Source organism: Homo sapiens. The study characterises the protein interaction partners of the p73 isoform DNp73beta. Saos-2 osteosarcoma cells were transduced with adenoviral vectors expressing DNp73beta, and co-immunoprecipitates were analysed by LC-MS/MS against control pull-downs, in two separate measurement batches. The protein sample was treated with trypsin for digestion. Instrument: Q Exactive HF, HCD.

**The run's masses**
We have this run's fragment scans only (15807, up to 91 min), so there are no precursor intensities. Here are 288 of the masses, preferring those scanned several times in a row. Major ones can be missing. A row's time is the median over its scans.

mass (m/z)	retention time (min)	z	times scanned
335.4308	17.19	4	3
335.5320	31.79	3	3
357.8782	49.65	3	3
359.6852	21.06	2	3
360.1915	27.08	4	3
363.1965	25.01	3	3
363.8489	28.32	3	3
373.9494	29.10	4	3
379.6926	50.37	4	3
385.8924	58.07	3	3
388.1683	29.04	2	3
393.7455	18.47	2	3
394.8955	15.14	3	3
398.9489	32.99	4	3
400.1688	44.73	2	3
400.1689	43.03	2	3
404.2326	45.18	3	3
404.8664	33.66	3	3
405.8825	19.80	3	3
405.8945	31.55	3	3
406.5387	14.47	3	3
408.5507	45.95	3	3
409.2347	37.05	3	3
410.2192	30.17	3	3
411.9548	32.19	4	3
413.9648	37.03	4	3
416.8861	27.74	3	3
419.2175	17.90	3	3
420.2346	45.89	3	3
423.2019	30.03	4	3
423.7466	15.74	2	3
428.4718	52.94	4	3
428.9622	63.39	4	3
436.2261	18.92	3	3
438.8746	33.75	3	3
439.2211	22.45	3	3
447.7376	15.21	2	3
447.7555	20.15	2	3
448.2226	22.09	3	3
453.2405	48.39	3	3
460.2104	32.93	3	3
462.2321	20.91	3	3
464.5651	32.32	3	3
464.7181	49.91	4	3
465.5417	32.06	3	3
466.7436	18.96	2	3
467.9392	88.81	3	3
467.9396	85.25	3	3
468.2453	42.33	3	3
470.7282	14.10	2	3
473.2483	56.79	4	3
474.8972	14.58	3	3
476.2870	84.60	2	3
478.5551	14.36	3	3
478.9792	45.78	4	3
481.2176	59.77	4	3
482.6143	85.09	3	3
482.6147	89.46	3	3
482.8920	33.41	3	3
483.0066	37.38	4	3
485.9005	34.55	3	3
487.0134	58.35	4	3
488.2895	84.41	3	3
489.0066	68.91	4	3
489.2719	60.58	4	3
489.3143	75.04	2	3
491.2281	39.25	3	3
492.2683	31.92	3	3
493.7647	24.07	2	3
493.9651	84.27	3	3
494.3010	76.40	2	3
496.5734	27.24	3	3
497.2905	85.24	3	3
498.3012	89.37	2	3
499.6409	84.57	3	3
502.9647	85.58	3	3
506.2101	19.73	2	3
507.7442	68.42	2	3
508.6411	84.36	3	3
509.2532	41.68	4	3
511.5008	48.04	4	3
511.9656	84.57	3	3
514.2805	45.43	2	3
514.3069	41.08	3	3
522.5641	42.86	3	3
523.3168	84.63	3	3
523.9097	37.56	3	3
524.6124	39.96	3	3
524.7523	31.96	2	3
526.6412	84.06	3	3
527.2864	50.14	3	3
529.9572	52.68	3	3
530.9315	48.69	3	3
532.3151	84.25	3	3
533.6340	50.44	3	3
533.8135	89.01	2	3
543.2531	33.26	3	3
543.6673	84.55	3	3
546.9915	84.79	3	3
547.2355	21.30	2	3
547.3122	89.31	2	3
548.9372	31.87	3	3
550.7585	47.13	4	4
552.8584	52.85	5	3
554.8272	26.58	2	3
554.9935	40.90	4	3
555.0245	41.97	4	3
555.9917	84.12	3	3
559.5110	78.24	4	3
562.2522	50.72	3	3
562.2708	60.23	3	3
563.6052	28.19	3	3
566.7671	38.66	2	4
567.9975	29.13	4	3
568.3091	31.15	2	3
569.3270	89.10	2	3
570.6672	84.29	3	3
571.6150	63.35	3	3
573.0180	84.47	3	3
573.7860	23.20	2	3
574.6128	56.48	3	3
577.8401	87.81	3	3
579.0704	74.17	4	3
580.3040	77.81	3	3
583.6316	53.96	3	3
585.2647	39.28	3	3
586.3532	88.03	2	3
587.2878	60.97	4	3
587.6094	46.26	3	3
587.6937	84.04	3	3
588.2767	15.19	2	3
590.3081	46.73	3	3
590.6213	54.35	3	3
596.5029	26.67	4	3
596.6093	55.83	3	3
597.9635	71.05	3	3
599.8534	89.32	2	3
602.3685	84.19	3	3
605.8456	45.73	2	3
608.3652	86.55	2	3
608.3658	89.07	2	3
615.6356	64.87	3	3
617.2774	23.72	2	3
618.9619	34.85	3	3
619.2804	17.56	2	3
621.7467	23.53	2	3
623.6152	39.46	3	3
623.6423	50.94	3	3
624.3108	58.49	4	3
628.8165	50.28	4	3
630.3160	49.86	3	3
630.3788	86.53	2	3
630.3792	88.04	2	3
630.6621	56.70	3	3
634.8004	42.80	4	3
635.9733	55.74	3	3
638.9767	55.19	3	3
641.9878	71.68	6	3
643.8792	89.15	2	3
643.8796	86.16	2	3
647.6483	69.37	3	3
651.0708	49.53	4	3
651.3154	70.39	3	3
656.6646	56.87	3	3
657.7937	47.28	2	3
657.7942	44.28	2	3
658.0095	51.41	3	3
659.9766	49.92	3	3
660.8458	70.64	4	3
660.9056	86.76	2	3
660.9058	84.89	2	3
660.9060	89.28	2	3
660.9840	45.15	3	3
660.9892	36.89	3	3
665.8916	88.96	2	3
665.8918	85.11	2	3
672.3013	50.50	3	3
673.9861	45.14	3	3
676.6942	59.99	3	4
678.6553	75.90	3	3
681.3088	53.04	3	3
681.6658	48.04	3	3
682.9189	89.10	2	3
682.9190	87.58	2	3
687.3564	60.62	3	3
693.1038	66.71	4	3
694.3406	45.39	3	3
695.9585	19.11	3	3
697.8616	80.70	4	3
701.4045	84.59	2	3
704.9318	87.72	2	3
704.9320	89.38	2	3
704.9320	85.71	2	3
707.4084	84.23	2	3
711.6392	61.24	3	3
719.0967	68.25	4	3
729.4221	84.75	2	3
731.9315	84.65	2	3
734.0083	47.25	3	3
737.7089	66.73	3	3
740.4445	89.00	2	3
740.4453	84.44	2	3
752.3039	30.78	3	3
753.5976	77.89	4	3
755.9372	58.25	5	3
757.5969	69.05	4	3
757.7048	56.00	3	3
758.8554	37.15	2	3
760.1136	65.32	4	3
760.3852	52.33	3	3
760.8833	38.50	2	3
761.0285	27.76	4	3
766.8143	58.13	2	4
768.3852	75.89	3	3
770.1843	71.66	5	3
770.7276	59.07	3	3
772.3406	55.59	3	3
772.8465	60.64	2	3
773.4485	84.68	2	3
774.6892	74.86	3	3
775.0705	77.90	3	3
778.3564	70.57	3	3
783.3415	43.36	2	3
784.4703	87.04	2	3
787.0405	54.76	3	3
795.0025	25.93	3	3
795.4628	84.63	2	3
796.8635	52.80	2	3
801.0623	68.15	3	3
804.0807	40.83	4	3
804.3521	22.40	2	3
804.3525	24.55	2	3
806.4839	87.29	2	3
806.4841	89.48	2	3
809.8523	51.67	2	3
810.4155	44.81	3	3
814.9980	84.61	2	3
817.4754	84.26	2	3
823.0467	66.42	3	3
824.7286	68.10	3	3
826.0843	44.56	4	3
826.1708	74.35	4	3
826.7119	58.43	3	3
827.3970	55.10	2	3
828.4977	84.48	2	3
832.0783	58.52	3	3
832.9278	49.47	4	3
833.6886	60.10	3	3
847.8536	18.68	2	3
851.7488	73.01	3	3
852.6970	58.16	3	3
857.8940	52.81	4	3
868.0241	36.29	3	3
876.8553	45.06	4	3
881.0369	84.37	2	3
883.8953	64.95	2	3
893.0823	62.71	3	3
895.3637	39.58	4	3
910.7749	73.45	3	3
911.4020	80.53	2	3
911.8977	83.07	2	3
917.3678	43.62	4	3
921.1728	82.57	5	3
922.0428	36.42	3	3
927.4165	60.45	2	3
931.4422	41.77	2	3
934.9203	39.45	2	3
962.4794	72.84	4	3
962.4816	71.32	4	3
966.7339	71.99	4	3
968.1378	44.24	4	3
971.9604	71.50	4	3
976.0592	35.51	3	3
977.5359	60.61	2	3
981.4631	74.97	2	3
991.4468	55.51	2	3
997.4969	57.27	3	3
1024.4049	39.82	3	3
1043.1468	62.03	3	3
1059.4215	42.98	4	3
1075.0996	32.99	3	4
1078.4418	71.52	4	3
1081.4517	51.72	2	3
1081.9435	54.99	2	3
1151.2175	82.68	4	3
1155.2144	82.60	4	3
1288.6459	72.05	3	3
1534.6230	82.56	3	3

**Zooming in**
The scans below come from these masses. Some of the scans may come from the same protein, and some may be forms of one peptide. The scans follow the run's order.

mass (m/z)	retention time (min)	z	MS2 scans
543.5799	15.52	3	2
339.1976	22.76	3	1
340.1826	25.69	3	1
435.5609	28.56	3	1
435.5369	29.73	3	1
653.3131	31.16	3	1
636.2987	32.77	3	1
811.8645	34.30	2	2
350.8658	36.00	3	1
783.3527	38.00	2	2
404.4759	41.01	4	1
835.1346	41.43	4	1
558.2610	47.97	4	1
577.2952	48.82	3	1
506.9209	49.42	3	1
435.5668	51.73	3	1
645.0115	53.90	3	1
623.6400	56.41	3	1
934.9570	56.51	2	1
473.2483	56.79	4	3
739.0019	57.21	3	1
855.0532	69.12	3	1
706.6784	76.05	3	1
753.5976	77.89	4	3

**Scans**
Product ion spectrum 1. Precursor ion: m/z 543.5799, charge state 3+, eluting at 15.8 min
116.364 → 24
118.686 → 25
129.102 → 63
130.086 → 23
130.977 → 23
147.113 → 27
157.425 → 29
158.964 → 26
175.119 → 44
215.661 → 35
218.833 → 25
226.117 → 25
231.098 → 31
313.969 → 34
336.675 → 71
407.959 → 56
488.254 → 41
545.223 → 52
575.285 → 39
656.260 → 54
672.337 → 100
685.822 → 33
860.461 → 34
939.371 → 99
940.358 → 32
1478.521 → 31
Peaks accounted for: 175.119 y1; 488.254 y4; 575.285 y5; 672.337 y6; 336.675 y6++; 685.822 y13++; 656.260 b6-H2O; 939.371 b9-H2O; 940.358 b9-NH3; 231.098 a2
Potential peptides:
1) EEGSRDPADPSQQGR (prob. 0.90)
From: Pleckstrin homology domain-containing family G member 3 (PLEKHG3, A1L390)

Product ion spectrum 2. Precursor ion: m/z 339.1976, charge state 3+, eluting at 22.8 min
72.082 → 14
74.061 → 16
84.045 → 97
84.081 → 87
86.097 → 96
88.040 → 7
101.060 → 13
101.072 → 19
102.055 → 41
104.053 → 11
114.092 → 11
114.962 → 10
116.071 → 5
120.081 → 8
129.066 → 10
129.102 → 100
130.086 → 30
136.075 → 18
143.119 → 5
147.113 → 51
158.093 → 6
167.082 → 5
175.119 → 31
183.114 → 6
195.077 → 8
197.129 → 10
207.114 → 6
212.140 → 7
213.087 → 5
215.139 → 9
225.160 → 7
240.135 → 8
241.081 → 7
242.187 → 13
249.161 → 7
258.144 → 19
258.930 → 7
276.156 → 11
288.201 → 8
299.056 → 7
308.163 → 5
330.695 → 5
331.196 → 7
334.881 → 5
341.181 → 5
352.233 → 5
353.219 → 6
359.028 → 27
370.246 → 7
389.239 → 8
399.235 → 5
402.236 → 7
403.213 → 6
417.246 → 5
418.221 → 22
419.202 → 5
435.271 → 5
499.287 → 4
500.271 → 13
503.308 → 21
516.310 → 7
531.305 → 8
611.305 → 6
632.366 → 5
Peaks accounted for: 147.113 y1; 74.061 y1++; 276.156 y2; 389.239 y3; 242.187 b2; 370.246 b3; 499.287 b4; 129.102 y1-H2O; 130.086 y1-NH3; 258.144 y2-H2O; 500.271 y4-NH3; 225.160 b2-NH3; 352.233 b3-H2O; 353.219 b3-NH3; 84.045 imm E-H2O; 84.081 imm K-NH3; 86.097 imm L/I; 101.072 imm Q; 102.055 imm E
Potential peptides:
1) KLQEQLEK (prob. 0.99)
From: Ribosome-binding protein 1 (RRBP1, Q9P2E9)

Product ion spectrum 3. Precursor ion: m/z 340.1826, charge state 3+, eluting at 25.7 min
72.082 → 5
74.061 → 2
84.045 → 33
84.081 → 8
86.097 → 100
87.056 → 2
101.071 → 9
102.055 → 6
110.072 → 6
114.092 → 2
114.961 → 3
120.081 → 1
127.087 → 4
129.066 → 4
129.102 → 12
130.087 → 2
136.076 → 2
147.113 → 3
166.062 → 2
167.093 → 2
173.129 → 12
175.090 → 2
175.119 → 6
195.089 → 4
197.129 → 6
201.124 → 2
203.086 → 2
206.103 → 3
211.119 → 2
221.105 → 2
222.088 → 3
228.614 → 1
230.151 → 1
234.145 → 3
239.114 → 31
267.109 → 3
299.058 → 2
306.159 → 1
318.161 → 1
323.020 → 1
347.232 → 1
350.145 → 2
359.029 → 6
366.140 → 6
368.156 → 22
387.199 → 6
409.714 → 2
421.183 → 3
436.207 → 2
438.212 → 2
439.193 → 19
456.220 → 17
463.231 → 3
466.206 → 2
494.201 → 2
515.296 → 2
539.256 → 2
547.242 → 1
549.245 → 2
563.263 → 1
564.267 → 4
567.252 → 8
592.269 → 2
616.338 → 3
Peaks accounted for: 175.119 y1; 387.199 y3; 515.296 y4; 616.338 y5; 409.714 y7++; 201.124 b2; 173.129 a2; 74.061 imm T; 84.081 imm K-NH3; 86.097 imm L/I
Potential peptides:
1) SLAMTKPDR (prob. 0.98)
From: Cytoplasmic dynein 1 heavy chain 1 (DYNC1H1, Q14204)

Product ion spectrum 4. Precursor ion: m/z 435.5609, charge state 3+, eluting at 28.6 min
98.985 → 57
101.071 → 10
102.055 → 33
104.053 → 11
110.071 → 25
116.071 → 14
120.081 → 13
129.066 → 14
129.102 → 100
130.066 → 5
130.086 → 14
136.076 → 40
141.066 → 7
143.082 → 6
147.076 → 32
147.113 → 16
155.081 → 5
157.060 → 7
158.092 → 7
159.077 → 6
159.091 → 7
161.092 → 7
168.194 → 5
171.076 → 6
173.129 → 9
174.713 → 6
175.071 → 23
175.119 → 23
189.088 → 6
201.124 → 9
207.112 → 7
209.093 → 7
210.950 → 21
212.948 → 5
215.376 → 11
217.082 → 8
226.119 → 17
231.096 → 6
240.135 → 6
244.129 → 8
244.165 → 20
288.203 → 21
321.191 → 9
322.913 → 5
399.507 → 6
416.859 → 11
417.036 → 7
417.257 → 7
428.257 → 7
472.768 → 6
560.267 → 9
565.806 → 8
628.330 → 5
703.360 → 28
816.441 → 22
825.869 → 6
Peaks accounted for: 147.113 y1; 244.165 y2; 703.360 y7; 816.441 y8; 472.768 y9++; 565.806 y11++; 175.071 b2; 129.102 y1-H2O; 130.086 y1-NH3; 628.330 y6-H2O; 157.060 b2-H2O; 147.076 a2; 102.055 imm E
Potential peptides:
1) SSADKIGEVSSPK (prob. 0.99)
From: Replication factor C subunit 1 (RFC1, P35251)

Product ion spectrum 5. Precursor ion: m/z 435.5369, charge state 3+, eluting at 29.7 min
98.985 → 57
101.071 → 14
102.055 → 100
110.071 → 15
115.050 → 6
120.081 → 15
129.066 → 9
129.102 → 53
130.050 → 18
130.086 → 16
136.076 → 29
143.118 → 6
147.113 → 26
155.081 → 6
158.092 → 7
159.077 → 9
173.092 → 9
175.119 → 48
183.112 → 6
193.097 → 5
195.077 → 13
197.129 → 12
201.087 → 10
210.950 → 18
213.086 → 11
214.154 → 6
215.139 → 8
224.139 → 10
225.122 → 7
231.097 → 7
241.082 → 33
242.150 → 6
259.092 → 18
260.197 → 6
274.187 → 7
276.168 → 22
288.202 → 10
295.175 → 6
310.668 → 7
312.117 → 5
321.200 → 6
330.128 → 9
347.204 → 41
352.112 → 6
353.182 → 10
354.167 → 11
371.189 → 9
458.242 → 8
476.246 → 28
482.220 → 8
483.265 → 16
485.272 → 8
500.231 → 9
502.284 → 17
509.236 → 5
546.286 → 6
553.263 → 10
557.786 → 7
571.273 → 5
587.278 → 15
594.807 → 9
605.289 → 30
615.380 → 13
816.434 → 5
Peaks accounted for: 175.119 y1; 276.168 y2; 347.204 y3; 476.246 y4; 605.289 y5; 242.150 b2; 371.189 b3; 500.231 b4; 571.273 b5; 158.092 y1-NH3; 458.242 y4-H2O; 587.278 y5-H2O; 224.139 b2-H2O; 225.122 b2-NH3; 353.182 b3-H2O; 354.167 b3-NH3; 482.220 b4-H2O; 553.263 b5-H2O; 101.071 a1; 214.154 a2; 312.117 internal EEA-H2O; 330.128 internal EEA; 102.055 imm E
Potential peptides:
1) QLEEAEEEATR (prob. 0.99)
From: Myosin-10 (MYH10, P35580)

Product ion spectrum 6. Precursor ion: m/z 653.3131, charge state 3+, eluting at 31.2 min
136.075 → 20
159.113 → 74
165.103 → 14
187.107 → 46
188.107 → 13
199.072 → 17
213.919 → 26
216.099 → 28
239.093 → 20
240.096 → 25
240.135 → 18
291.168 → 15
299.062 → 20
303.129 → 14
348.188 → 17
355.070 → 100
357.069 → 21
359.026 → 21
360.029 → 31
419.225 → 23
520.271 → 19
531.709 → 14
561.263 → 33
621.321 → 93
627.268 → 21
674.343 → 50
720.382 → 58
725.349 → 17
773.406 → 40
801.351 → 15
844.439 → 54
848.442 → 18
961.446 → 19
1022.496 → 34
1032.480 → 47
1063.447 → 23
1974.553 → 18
Peaks accounted for: 291.168 y3; 348.188 y4; 419.225 y5; 520.271 y6; 621.321 y7; 720.382 y8; 848.442 y9; 1022.496 y11; 187.107 b2; 159.113 a2; 216.099 internal AGS; 303.129 internal SSQ
Potential peptides:
1) SVSSQSSSSVSSQVTTAGSGK (prob. 0.90)
From: CDKN2A-interacting protein (CDKN2AIP, Q9NXV6)

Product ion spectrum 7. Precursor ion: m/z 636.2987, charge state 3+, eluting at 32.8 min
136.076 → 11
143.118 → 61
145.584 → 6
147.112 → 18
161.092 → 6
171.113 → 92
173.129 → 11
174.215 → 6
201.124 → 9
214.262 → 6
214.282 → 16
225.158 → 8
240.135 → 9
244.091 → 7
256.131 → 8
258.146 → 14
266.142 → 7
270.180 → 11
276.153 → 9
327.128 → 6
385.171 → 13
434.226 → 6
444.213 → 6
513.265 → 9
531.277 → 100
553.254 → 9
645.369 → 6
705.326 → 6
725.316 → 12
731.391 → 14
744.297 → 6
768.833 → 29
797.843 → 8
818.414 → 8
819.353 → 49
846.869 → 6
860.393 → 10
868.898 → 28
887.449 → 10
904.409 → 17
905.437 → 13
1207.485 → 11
Peaks accounted for: 725.316 y11++; 768.833 y12++; 868.898 y14++; 904.409 y15++; 171.113 b2; 143.118 a2
Potential peptides:
1) VALSSC[Carbamidomethyl]VPDWNELM[Oxidation]NR (prob. 0.85)
From: Protein FAM200B (FAM200B, P0CF97)

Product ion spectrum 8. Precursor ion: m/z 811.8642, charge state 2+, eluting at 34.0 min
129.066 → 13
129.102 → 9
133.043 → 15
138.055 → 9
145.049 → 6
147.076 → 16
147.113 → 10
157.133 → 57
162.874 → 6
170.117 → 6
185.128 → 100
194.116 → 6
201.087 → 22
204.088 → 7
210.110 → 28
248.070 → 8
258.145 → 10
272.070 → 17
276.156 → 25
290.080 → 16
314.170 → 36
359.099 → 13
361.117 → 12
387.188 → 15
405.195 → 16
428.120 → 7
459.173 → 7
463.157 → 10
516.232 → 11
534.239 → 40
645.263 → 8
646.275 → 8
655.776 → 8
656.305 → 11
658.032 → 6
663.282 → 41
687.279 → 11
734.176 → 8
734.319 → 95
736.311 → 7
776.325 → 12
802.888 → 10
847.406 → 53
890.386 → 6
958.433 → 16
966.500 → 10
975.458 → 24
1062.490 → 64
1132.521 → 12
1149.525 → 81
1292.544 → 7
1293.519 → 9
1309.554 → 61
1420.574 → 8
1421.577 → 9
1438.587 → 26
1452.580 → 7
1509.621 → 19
Peaks accounted for: 147.113 y1; 276.156 y2; 405.195 y3; 534.239 y4; 663.282 y5; 734.319 y6; 847.406 y7; 975.458 y8; 1062.490 y9; 1149.525 y10; 1309.554 y11; 1438.587 y12; 1509.621 y13; 185.128 b2; 314.170 b3; 776.325 b7; 129.102 y1-H2O; 258.145 y2-H2O; 387.188 y3-H2O; 516.232 y4-H2O; 645.263 y5-H2O; 958.433 y8-NH3; 1292.544 y11-NH3; 646.275 y11-H2O++; 1420.574 y12-H2O; 1421.577 y12-NH3; 157.133 a2; 201.087 internal AE; 248.070 internal C[Carbamidomethyl]S; 272.070 internal EC[Carbamidomethyl]-H2O; 290.080 internal EC[Carbamidomethyl]; 361.117 internal AEC[Carbamidomethyl]; 459.173 internal AEEE; 463.157 internal C[Carbamidomethyl]SSQ; 133.043 imm C(cam)
Potential peptides:
1) IAEC[Carbamidomethyl]SSQLAEEEEK (prob. 0.99)
From: Myosin-10 (MYH10, P35580)

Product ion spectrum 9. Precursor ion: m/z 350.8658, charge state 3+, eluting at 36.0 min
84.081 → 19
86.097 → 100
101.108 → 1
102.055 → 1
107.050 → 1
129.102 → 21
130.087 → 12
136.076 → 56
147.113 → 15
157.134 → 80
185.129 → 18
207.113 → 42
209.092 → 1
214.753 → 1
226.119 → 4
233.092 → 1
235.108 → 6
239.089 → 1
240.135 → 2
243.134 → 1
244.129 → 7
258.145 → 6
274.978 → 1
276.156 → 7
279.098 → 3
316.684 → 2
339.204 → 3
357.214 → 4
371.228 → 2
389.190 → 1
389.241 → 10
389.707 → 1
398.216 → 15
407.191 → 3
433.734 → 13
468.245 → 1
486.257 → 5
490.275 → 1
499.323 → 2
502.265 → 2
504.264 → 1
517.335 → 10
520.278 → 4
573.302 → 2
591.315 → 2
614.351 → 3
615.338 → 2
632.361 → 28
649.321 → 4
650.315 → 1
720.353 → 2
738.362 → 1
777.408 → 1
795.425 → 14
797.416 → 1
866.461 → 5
Peaks accounted for: 147.113 y1; 276.156 y2; 389.241 y3; 517.335 y4; 632.361 y5; 316.684 y5++; 795.425 y6; 398.216 y6++; 866.461 y7; 433.734 y7++; 490.275 y8++; 185.129 b2; 129.102 y1-H2O; 130.087 y1-NH3; 258.145 y2-H2O; 371.228 y3-H2O; 499.323 y4-H2O; 614.351 y5-H2O; 615.338 y5-NH3; 777.408 y6-H2O; 389.707 y6-NH3++; 157.134 a2; 207.113 internal AY-CO; 235.108 internal AY; 243.134 internal LE; 244.129 internal DK; 279.098 internal YD; 357.214 internal DKL; 407.191 internal YDK; 486.257 internal DKLE; 520.278 internal YDKL; 84.081 imm K-NH3; 86.097 imm L/I; 101.108 imm K; 102.055 imm E; 136.076 imm Y
Potential peptides:
1) ALAYDKLEK (prob. 0.99)
From: Myosin-10 (MYH10, P35580)

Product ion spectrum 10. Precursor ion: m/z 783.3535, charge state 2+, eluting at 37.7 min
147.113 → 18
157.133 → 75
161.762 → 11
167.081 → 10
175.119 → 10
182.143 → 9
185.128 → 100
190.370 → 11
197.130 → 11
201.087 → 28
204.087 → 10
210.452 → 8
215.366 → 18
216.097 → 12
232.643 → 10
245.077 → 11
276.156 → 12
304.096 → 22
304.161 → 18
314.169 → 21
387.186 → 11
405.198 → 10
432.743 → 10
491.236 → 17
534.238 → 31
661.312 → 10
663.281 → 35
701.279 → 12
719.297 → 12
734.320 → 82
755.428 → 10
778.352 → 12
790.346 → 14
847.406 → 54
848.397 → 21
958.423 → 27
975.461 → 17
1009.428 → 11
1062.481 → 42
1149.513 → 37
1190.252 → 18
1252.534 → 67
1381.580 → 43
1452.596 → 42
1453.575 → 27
Relative to scan 8, this peptide measures about 57.02 Da lighter. The peaks in common include scan 8's y3, y4, y5, y6, y7, y8, y9 and y10. Shifted by that mass: scan 8's b7 to 719.297, y11 to 1252.534, y12 to 1381.580, y13 to 1452.596.
Peaks accounted for: 147.113 y1; 276.156 y2; 405.198 y3; 534.238 y4; 663.281 y5; 734.320 y6; 847.406 y7; 975.461 y8; 1062.481 y9; 1149.513 y10; 1252.534 y11; 1381.580 y12; 1452.596 y13; 185.128 b2; 314.169 b3; 719.297 b7; 387.186 y3-H2O; 958.423 y8-NH3; 701.279 b7-H2O; 157.133 a2; 201.087 internal AE; 216.097 internal SQ; 304.096 internal AEC
Potential peptides:
1) IAECSSQLAEEEEK (prob. 0.99)
From: Myosin-10 (MYH10, P35580)

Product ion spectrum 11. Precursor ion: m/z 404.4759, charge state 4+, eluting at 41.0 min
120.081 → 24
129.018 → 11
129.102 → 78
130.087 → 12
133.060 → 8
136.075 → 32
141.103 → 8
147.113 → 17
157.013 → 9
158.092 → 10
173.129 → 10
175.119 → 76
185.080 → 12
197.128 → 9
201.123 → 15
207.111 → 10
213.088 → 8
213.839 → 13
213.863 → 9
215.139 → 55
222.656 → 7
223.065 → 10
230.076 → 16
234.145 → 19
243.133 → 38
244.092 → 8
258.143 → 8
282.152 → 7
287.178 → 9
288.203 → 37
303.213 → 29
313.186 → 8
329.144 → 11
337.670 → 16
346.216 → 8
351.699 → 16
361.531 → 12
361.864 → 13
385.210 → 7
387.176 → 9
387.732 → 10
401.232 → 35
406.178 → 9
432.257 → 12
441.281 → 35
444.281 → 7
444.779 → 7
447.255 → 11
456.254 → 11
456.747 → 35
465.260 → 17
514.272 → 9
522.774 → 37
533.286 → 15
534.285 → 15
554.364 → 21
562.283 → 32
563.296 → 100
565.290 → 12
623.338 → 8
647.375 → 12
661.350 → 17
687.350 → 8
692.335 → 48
Peaks accounted for: 175.119 y1; 222.656 y3++; 287.178 y4++; 351.699 y5++; 401.232 y6++; 465.260 y7++; 522.774 y8++; 687.350 y11++; 158.092 y1-NH3; 456.254 y7-H2O++; 456.747 y7-NH3++
Potential peptides:
1) IKETVDQVEELRR (prob. 0.99)
From: Cytoplasmic dynein 1 heavy chain 1 (DYNC1H1, Q14204)

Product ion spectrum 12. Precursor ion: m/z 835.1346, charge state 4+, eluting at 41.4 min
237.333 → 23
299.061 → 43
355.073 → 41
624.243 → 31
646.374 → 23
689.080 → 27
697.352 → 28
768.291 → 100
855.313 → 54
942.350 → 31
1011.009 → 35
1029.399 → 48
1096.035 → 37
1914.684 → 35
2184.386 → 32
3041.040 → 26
Peaks accounted for: 624.243 y5; 768.291 y7; 855.313 y8; 942.350 y9; 1029.399 y10; 1096.035 b21-NH3++
Potential peptides:
1) PVSTSLHQDGSQERPVSLTSTTSSSGSSC[Carbamidomethyl]DSR (prob. 0.60)
From: Pleckstrin homology domain-containing family G member 3 (PLEKHG3, A1L390), if the peptide is right

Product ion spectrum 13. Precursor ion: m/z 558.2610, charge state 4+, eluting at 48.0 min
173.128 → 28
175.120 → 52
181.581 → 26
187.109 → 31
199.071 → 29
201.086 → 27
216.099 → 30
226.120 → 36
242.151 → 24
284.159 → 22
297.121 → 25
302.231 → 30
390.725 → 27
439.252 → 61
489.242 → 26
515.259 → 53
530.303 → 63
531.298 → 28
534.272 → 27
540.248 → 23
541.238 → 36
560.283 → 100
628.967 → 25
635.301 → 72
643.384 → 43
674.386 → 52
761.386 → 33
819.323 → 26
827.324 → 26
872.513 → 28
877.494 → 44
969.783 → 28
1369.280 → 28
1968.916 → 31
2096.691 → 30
Peaks accounted for: nothing assigned
Potential peptides: unassigned

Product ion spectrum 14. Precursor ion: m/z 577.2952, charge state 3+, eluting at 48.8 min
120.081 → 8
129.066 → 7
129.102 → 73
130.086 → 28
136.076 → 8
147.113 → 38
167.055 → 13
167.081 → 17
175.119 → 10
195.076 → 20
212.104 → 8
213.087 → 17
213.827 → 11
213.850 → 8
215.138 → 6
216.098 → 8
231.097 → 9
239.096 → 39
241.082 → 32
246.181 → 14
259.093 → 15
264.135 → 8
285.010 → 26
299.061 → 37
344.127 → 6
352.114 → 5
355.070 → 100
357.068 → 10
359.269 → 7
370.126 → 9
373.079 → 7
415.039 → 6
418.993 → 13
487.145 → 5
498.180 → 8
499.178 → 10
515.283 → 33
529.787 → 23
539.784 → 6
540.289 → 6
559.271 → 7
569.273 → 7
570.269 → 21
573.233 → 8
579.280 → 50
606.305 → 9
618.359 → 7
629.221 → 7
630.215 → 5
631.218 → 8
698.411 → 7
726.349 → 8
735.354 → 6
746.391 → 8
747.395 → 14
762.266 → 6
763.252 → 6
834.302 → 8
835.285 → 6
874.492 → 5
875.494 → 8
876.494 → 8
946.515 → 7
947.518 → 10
Peaks accounted for: 147.113 y1; 259.093 b2; 579.280 b10++; 129.102 y1-H2O; 130.086 y1-NH3; 241.082 b2-H2O; 370.126 b3-H2O; 570.269 b10-H2O++; 231.097 a2
Potential peptides:
1) EEEARLVESNNAQIK (prob. 0.60)
From: Cilia- and flagella-associated protein 53 (CFAP53, Q96M91), if the peptide is right

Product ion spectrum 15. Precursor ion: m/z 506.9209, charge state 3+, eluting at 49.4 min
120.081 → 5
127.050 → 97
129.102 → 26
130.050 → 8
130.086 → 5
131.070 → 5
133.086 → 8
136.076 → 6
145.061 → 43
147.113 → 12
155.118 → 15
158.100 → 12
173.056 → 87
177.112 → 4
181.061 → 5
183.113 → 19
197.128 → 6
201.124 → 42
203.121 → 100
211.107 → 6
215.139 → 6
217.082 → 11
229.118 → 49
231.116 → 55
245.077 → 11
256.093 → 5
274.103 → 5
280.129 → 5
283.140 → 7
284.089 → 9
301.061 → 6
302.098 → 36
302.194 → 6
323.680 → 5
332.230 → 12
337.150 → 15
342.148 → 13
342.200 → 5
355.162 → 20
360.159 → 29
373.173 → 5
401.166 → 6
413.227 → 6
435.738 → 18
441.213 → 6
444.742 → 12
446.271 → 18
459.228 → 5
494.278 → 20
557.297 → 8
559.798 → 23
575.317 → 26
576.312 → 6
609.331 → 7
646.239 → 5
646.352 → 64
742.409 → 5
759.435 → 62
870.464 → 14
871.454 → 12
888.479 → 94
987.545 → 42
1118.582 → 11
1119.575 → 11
Peaks accounted for: 147.113 y1; 332.230 y3; 446.271 y4; 575.317 y5; 646.352 y6; 323.680 y6++; 759.435 y7; 888.479 y8; 444.742 y8++; 987.545 y9; 494.278 y9++; 1118.582 y10; 559.798 y10++; 609.331 y11++; 173.056 b2; 302.098 b3; 401.166 b4; 129.102 y1-H2O; 130.086 y1-NH3; 742.409 y7-NH3; 870.464 y8-H2O; 871.454 y8-NH3; 435.738 y8-H2O++; 284.089 b3-H2O; 145.061 a2; 274.103 a3; 373.173 a4; 201.124 internal EV-CO; 203.121 internal VM-CO; 211.107 internal EV-H2O; 217.082 internal DE-CO; 229.118 internal EV; 231.116 internal VM; 245.077 internal DE; 342.148 internal EVM-H2O; 342.200 internal VEL; 360.159 internal EVM; 459.228 internal EVMV; 1119.575 y10 iso1
Potential peptides:
1) GDEVMVELAENGKK (prob. 0.99)
From: Myosin-10 (MYH10, P35580)

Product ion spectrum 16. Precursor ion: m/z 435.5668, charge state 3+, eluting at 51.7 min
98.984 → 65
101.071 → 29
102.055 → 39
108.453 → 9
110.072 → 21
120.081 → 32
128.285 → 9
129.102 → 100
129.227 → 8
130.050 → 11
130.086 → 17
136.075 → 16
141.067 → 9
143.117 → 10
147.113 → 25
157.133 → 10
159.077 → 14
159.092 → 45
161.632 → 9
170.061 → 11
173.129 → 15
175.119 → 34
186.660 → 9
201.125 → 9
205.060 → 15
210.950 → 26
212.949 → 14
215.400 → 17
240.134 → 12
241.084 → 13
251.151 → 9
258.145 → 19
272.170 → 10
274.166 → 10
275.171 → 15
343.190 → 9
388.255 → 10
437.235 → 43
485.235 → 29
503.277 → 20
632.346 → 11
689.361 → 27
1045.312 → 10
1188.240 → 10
Peaks accounted for: 147.113 y1; 275.171 y2; 388.255 y3; 503.277 y4; 689.361 y5; 129.102 y1-H2O; 130.086 y1-NH3; 258.145 y2-NH3; 485.235 b5-H2O; 101.071 imm Q; 159.092 imm W
Potential peptides:
1) KSADTLWDIQK (prob. 0.99)
From: L-lactate dehydrogenase B chain (LDHB, P07195)

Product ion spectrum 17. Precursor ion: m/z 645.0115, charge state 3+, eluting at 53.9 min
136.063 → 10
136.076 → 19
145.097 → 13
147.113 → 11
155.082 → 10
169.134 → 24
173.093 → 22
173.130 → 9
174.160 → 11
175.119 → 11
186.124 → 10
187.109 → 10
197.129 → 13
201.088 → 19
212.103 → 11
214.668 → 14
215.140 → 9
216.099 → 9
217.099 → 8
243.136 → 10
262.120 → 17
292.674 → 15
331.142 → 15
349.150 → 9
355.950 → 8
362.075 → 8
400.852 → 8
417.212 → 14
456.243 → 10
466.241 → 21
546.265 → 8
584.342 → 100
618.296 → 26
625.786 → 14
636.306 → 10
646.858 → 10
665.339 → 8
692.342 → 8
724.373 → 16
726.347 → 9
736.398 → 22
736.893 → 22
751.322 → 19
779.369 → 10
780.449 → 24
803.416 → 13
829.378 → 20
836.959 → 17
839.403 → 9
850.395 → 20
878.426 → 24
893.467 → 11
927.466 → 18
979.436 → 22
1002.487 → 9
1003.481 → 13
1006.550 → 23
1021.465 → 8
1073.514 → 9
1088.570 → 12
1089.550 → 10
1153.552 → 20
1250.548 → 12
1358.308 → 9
Peaks accounted for: 147.113 y1; 584.342 y6; 292.674 y6++; 780.449 y8; 1006.550 y10; 736.398 y14++; 893.467 y17++; 262.120 b2; 349.150 b3; 927.466 b8; 1153.552 b10; 187.109 y4-NH3++; 331.142 b3-H2O; 466.241 internal PRPD; 736.893 y14++ iso1
Potential peptides:
1) FNSLPRPDPEPVPPVGSK (prob. 0.90)
From: Pleckstrin homology domain-containing family G member 3 (PLEKHG3, A1L390)

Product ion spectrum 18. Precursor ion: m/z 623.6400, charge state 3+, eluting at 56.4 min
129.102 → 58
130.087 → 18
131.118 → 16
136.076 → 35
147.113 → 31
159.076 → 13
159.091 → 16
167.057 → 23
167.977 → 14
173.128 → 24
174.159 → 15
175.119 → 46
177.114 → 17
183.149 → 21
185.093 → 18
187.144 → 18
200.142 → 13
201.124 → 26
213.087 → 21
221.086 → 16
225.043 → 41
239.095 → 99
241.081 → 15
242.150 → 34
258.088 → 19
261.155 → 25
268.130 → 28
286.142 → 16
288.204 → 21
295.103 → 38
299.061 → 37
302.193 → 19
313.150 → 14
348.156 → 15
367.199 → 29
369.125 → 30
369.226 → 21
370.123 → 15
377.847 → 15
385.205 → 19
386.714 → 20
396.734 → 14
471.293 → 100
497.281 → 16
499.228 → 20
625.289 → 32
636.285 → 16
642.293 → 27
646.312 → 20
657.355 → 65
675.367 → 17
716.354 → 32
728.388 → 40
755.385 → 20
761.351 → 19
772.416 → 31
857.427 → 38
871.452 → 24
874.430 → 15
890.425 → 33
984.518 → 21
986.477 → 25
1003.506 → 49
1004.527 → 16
Peaks accounted for: 147.113 y1; 261.155 y3; 471.293 y5; 657.355 y7; 728.388 y8; 857.427 y9; 986.477 y10; 185.093 b2; 286.142 b3; 385.205 b4; 642.293 b6; 755.385 b7; 129.102 y1-H2O; 130.087 y1-NH3; 268.130 b3-H2O; 367.199 b4-H2O
Potential peptides:
1) SPTVPC[Carbamidomethyl]LQEEAGEPLGGK (prob. 0.99)
From: Pleckstrin homology domain-containing family G member 3 (PLEKHG3, A1L390)

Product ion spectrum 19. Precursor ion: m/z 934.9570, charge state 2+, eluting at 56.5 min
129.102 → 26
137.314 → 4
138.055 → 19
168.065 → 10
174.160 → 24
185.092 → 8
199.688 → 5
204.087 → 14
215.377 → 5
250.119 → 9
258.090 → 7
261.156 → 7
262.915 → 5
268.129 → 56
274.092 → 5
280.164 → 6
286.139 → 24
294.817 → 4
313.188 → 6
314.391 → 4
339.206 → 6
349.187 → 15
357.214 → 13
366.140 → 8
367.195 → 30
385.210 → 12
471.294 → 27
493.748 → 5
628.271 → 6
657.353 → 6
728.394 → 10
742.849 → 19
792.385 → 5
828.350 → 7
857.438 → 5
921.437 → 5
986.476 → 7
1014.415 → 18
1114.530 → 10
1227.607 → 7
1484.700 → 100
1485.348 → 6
Same neutral mass as scan 18, at another charge and at about the same time. The peaks in common include that scan's b3, b4, y3, y5, y7, y8, y9 and y10.
Peaks accounted for: 261.156 y3; 471.294 y5; 657.353 y7; 728.394 y8; 857.438 y9; 986.476 y10; 493.748 y10++; 1114.530 y11; 1227.607 y12; 1484.700 y14; 742.849 y14++; 792.385 y15++; 185.092 b2; 286.139 b3; 385.210 b4; 129.102 y1-H2O; 357.214 y4-NH3; 268.129 b3-H2O; 367.195 b4-H2O; 258.090 internal PC[Carbamidomethyl]; 628.271 internal PC[Carbamidomethyl]LQE
Potential peptides:
1) SPTVPC[Carbamidomethyl]LQEEAGEPLGGK (prob. 0.99)
From: Pleckstrin homology domain-containing family G member 3 (PLEKHG3, A1L390)

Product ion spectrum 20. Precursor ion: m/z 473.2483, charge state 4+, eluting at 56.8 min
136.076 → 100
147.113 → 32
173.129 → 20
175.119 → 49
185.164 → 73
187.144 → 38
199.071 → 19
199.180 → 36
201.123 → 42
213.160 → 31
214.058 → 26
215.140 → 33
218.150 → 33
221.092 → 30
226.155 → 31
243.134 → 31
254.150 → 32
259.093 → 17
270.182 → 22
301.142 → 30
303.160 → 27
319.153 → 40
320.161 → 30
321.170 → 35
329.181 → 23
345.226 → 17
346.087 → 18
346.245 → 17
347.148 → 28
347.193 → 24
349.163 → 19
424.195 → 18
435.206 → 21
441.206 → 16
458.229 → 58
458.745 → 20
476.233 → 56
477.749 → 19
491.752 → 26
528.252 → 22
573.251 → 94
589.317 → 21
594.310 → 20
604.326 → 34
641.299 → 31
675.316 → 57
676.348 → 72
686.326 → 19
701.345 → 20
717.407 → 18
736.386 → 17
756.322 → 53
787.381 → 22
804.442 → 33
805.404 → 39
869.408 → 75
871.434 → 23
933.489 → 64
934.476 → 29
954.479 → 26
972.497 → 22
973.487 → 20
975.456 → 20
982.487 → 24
Peaks accounted for: 147.113 y1; 218.150 y2; 347.193 y3; 476.233 y4; 589.317 y5; 676.348 y6; 805.404 y7; 701.345 b6; 972.497 b9; 201.123 y2-NH3; 329.181 y3-H2O; 458.229 y4-H2O; 787.381 y7-H2O; 954.479 b9-H2O; 477.749 b9-H2O++; 346.087 internal DDD
Potential peptides:
1) KKVDDDLGTIESLEEAK (prob. 0.90)
From: Myosin-10 (MYH10, P35580)

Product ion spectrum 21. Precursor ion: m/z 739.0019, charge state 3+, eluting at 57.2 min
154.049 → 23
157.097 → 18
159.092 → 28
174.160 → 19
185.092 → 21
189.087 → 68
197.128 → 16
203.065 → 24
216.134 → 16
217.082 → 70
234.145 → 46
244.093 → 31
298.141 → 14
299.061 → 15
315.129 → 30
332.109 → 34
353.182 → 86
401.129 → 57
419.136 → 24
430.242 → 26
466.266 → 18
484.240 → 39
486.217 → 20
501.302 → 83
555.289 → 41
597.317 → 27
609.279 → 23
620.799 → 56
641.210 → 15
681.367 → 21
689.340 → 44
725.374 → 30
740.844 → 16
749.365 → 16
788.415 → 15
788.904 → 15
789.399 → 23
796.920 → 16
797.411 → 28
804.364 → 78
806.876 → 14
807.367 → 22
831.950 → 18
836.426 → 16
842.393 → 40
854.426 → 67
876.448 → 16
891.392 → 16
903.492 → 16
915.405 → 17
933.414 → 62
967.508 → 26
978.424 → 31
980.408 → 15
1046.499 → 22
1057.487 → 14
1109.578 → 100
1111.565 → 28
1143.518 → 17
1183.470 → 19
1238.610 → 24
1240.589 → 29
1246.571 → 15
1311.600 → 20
Peaks accounted for: 234.145 y2; 501.302 y5; 1109.578 y10; 555.289 y10++; 1238.610 y11; 749.365 y13++; 806.876 y14++; 842.393 y15++; 217.082 b2; 332.109 b3; 419.136 b4; 216.134 y2-H2O; 740.844 y13-NH3++; 401.129 b4-H2O; 189.087 a2; 315.129 internal ADQ; 609.279 internal PTC[Carbamidomethyl]HL
Potential peptides:
1) SEDSIADQMEPTC[Carbamidomethyl]HLPAVSK (prob. 0.99)
From: Isoform 2 of Signal-induced proliferation-associated 1-like protein 1 (SIPA1L1, O43166-2)

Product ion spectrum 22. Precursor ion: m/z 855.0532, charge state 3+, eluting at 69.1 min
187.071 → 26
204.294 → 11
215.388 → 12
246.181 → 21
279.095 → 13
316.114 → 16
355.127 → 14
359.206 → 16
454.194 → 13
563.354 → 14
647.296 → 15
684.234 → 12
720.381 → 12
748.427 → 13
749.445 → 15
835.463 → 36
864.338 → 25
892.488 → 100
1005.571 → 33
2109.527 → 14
Peaks accounted for: 246.181 y2; 563.354 y5; 748.427 y7; 835.463 y8; 892.488 y9; 1005.571 y10; 864.338 b7; 355.127 b3-NH3; 454.194 b4-NH3; 187.071 internal GE; 279.095 internal DY; 316.114 internal GEE
Potential peptides:
1) QENVDDYYDTGEELGSGQFAVVK (prob. 0.90)
From: Death-associated protein kinase 1 (DAPK1, P53355)

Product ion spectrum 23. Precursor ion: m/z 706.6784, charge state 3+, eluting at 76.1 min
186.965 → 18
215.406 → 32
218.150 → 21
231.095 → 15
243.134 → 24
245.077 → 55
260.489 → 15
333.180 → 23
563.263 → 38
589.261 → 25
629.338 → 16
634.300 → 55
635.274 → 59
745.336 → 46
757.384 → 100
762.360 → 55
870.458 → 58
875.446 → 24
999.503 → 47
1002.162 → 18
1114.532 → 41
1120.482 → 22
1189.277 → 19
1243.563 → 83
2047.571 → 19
Peaks accounted for: 218.150 y2; 333.180 y3; 563.263 y5; 634.300 y6; 762.360 y7; 875.446 y8; 757.384 b6; 870.458 b7; 999.503 b8; 1114.532 b9; 1243.563 b10; 745.336 y7-NH3; 231.095 internal TE; 243.134 internal LE; 245.077 internal ED
Potential peptides:
1) RTQLEELEDELQATEDAK (prob. 0.99)
From: Myosin-10 (MYH10, P35580)

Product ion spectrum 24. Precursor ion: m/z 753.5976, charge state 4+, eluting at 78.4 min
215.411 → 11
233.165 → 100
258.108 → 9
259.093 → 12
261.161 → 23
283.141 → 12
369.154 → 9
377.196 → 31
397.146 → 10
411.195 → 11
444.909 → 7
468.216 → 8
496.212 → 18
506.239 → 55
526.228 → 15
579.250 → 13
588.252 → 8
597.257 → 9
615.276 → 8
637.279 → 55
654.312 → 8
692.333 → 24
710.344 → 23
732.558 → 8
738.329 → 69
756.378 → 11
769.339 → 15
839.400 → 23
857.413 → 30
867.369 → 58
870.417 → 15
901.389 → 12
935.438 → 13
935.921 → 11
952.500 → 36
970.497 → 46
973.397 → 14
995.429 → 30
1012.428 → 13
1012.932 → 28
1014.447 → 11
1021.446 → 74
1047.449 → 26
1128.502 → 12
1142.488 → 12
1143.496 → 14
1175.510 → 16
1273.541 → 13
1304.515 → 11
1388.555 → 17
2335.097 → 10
Peaks accounted for: nothing assigned
Potential peptides: unassigned

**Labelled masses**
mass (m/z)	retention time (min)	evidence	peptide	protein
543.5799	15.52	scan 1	EEGSRDPADPSQQGR	PLEKHG3
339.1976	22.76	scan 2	KLQEQLEK	RRBP1
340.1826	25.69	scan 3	SLAMTKPDR	DYNC1H1
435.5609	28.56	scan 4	SSADKIGEVSSPK	RFC1
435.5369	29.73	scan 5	QLEEAEEEATR	MYH10
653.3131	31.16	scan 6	SVSSQSSSSVSSQVTTAGSGK	CDKN2AIP
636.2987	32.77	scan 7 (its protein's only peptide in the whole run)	VALSSC[Carbamidomethyl]VPDWNELM[Oxidation]NR	FAM200B (rests on one peptide)
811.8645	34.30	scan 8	IAEC[Carbamidomethyl]SSQLAEEEEK	MYH10
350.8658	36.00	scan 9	ALAYDKLEK	MYH10
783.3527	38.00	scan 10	IAECSSQLAEEEEK	MYH10
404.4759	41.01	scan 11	IKETVDQVEELRR	DYNC1H1
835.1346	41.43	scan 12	PVSTSLHQDGSQERPVSLTSTTSSSGSSC[Carbamidomethyl]DSR (uncertain)	PLEKHG3, if the peptide is right
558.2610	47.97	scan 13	not assigned	-
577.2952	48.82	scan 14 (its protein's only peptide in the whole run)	EEEARLVESNNAQIK (uncertain)	CFAP53, if the peptide is right (rests on one peptide)
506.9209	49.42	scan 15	GDEVMVELAENGKK	MYH10
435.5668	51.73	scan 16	KSADTLWDIQK	LDHB
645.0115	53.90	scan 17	FNSLPRPDPEPVPPVGSK	PLEKHG3
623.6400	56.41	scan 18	SPTVPC[Carbamidomethyl]LQEEAGEPLGGK	PLEKHG3
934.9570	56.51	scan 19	SPTVPC[Carbamidomethyl]LQEEAGEPLGGK	PLEKHG3
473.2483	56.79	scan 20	KKVDDDLGTIESLEEAK	MYH10
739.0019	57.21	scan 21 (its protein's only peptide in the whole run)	SEDSIADQMEPTC[Carbamidomethyl]HLPAVSK	SIPA1L1 (rests on one peptide)
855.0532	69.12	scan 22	QENVDDYYDTGEELGSGQFAVVK	DAPK1
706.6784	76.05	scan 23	RTQLEELEDELQATEDAK	MYH10
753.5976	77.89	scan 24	not assigned	-

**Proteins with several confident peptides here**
- Scans 1, 17, 18 and 19: 3 peptides of Pleckstrin homology domain-containing family G member 3 (PLEKHG3, A1L390). These scans cover residues 757-774, 962-979 and 1190-1204 of its 1219 residues. Scan 12 may belong here too.
- Scans 3 and 11: 2 peptides of Cytoplasmic dynein 1 heavy chain 1 (DYNC1H1, Q14204). These scans cover residues 2038-2046 and 3208-3220 of its 4646 residues.
- Scans 5, 8, 9, 10, 15, 20 and 23: 6 peptides of Myosin-10 (MYH10, P35580). These scans cover residues 55-68, 1008-1021, 1378-1394, 1412-1420, 1545-1562 and 1885-1895 of its 1976 residues.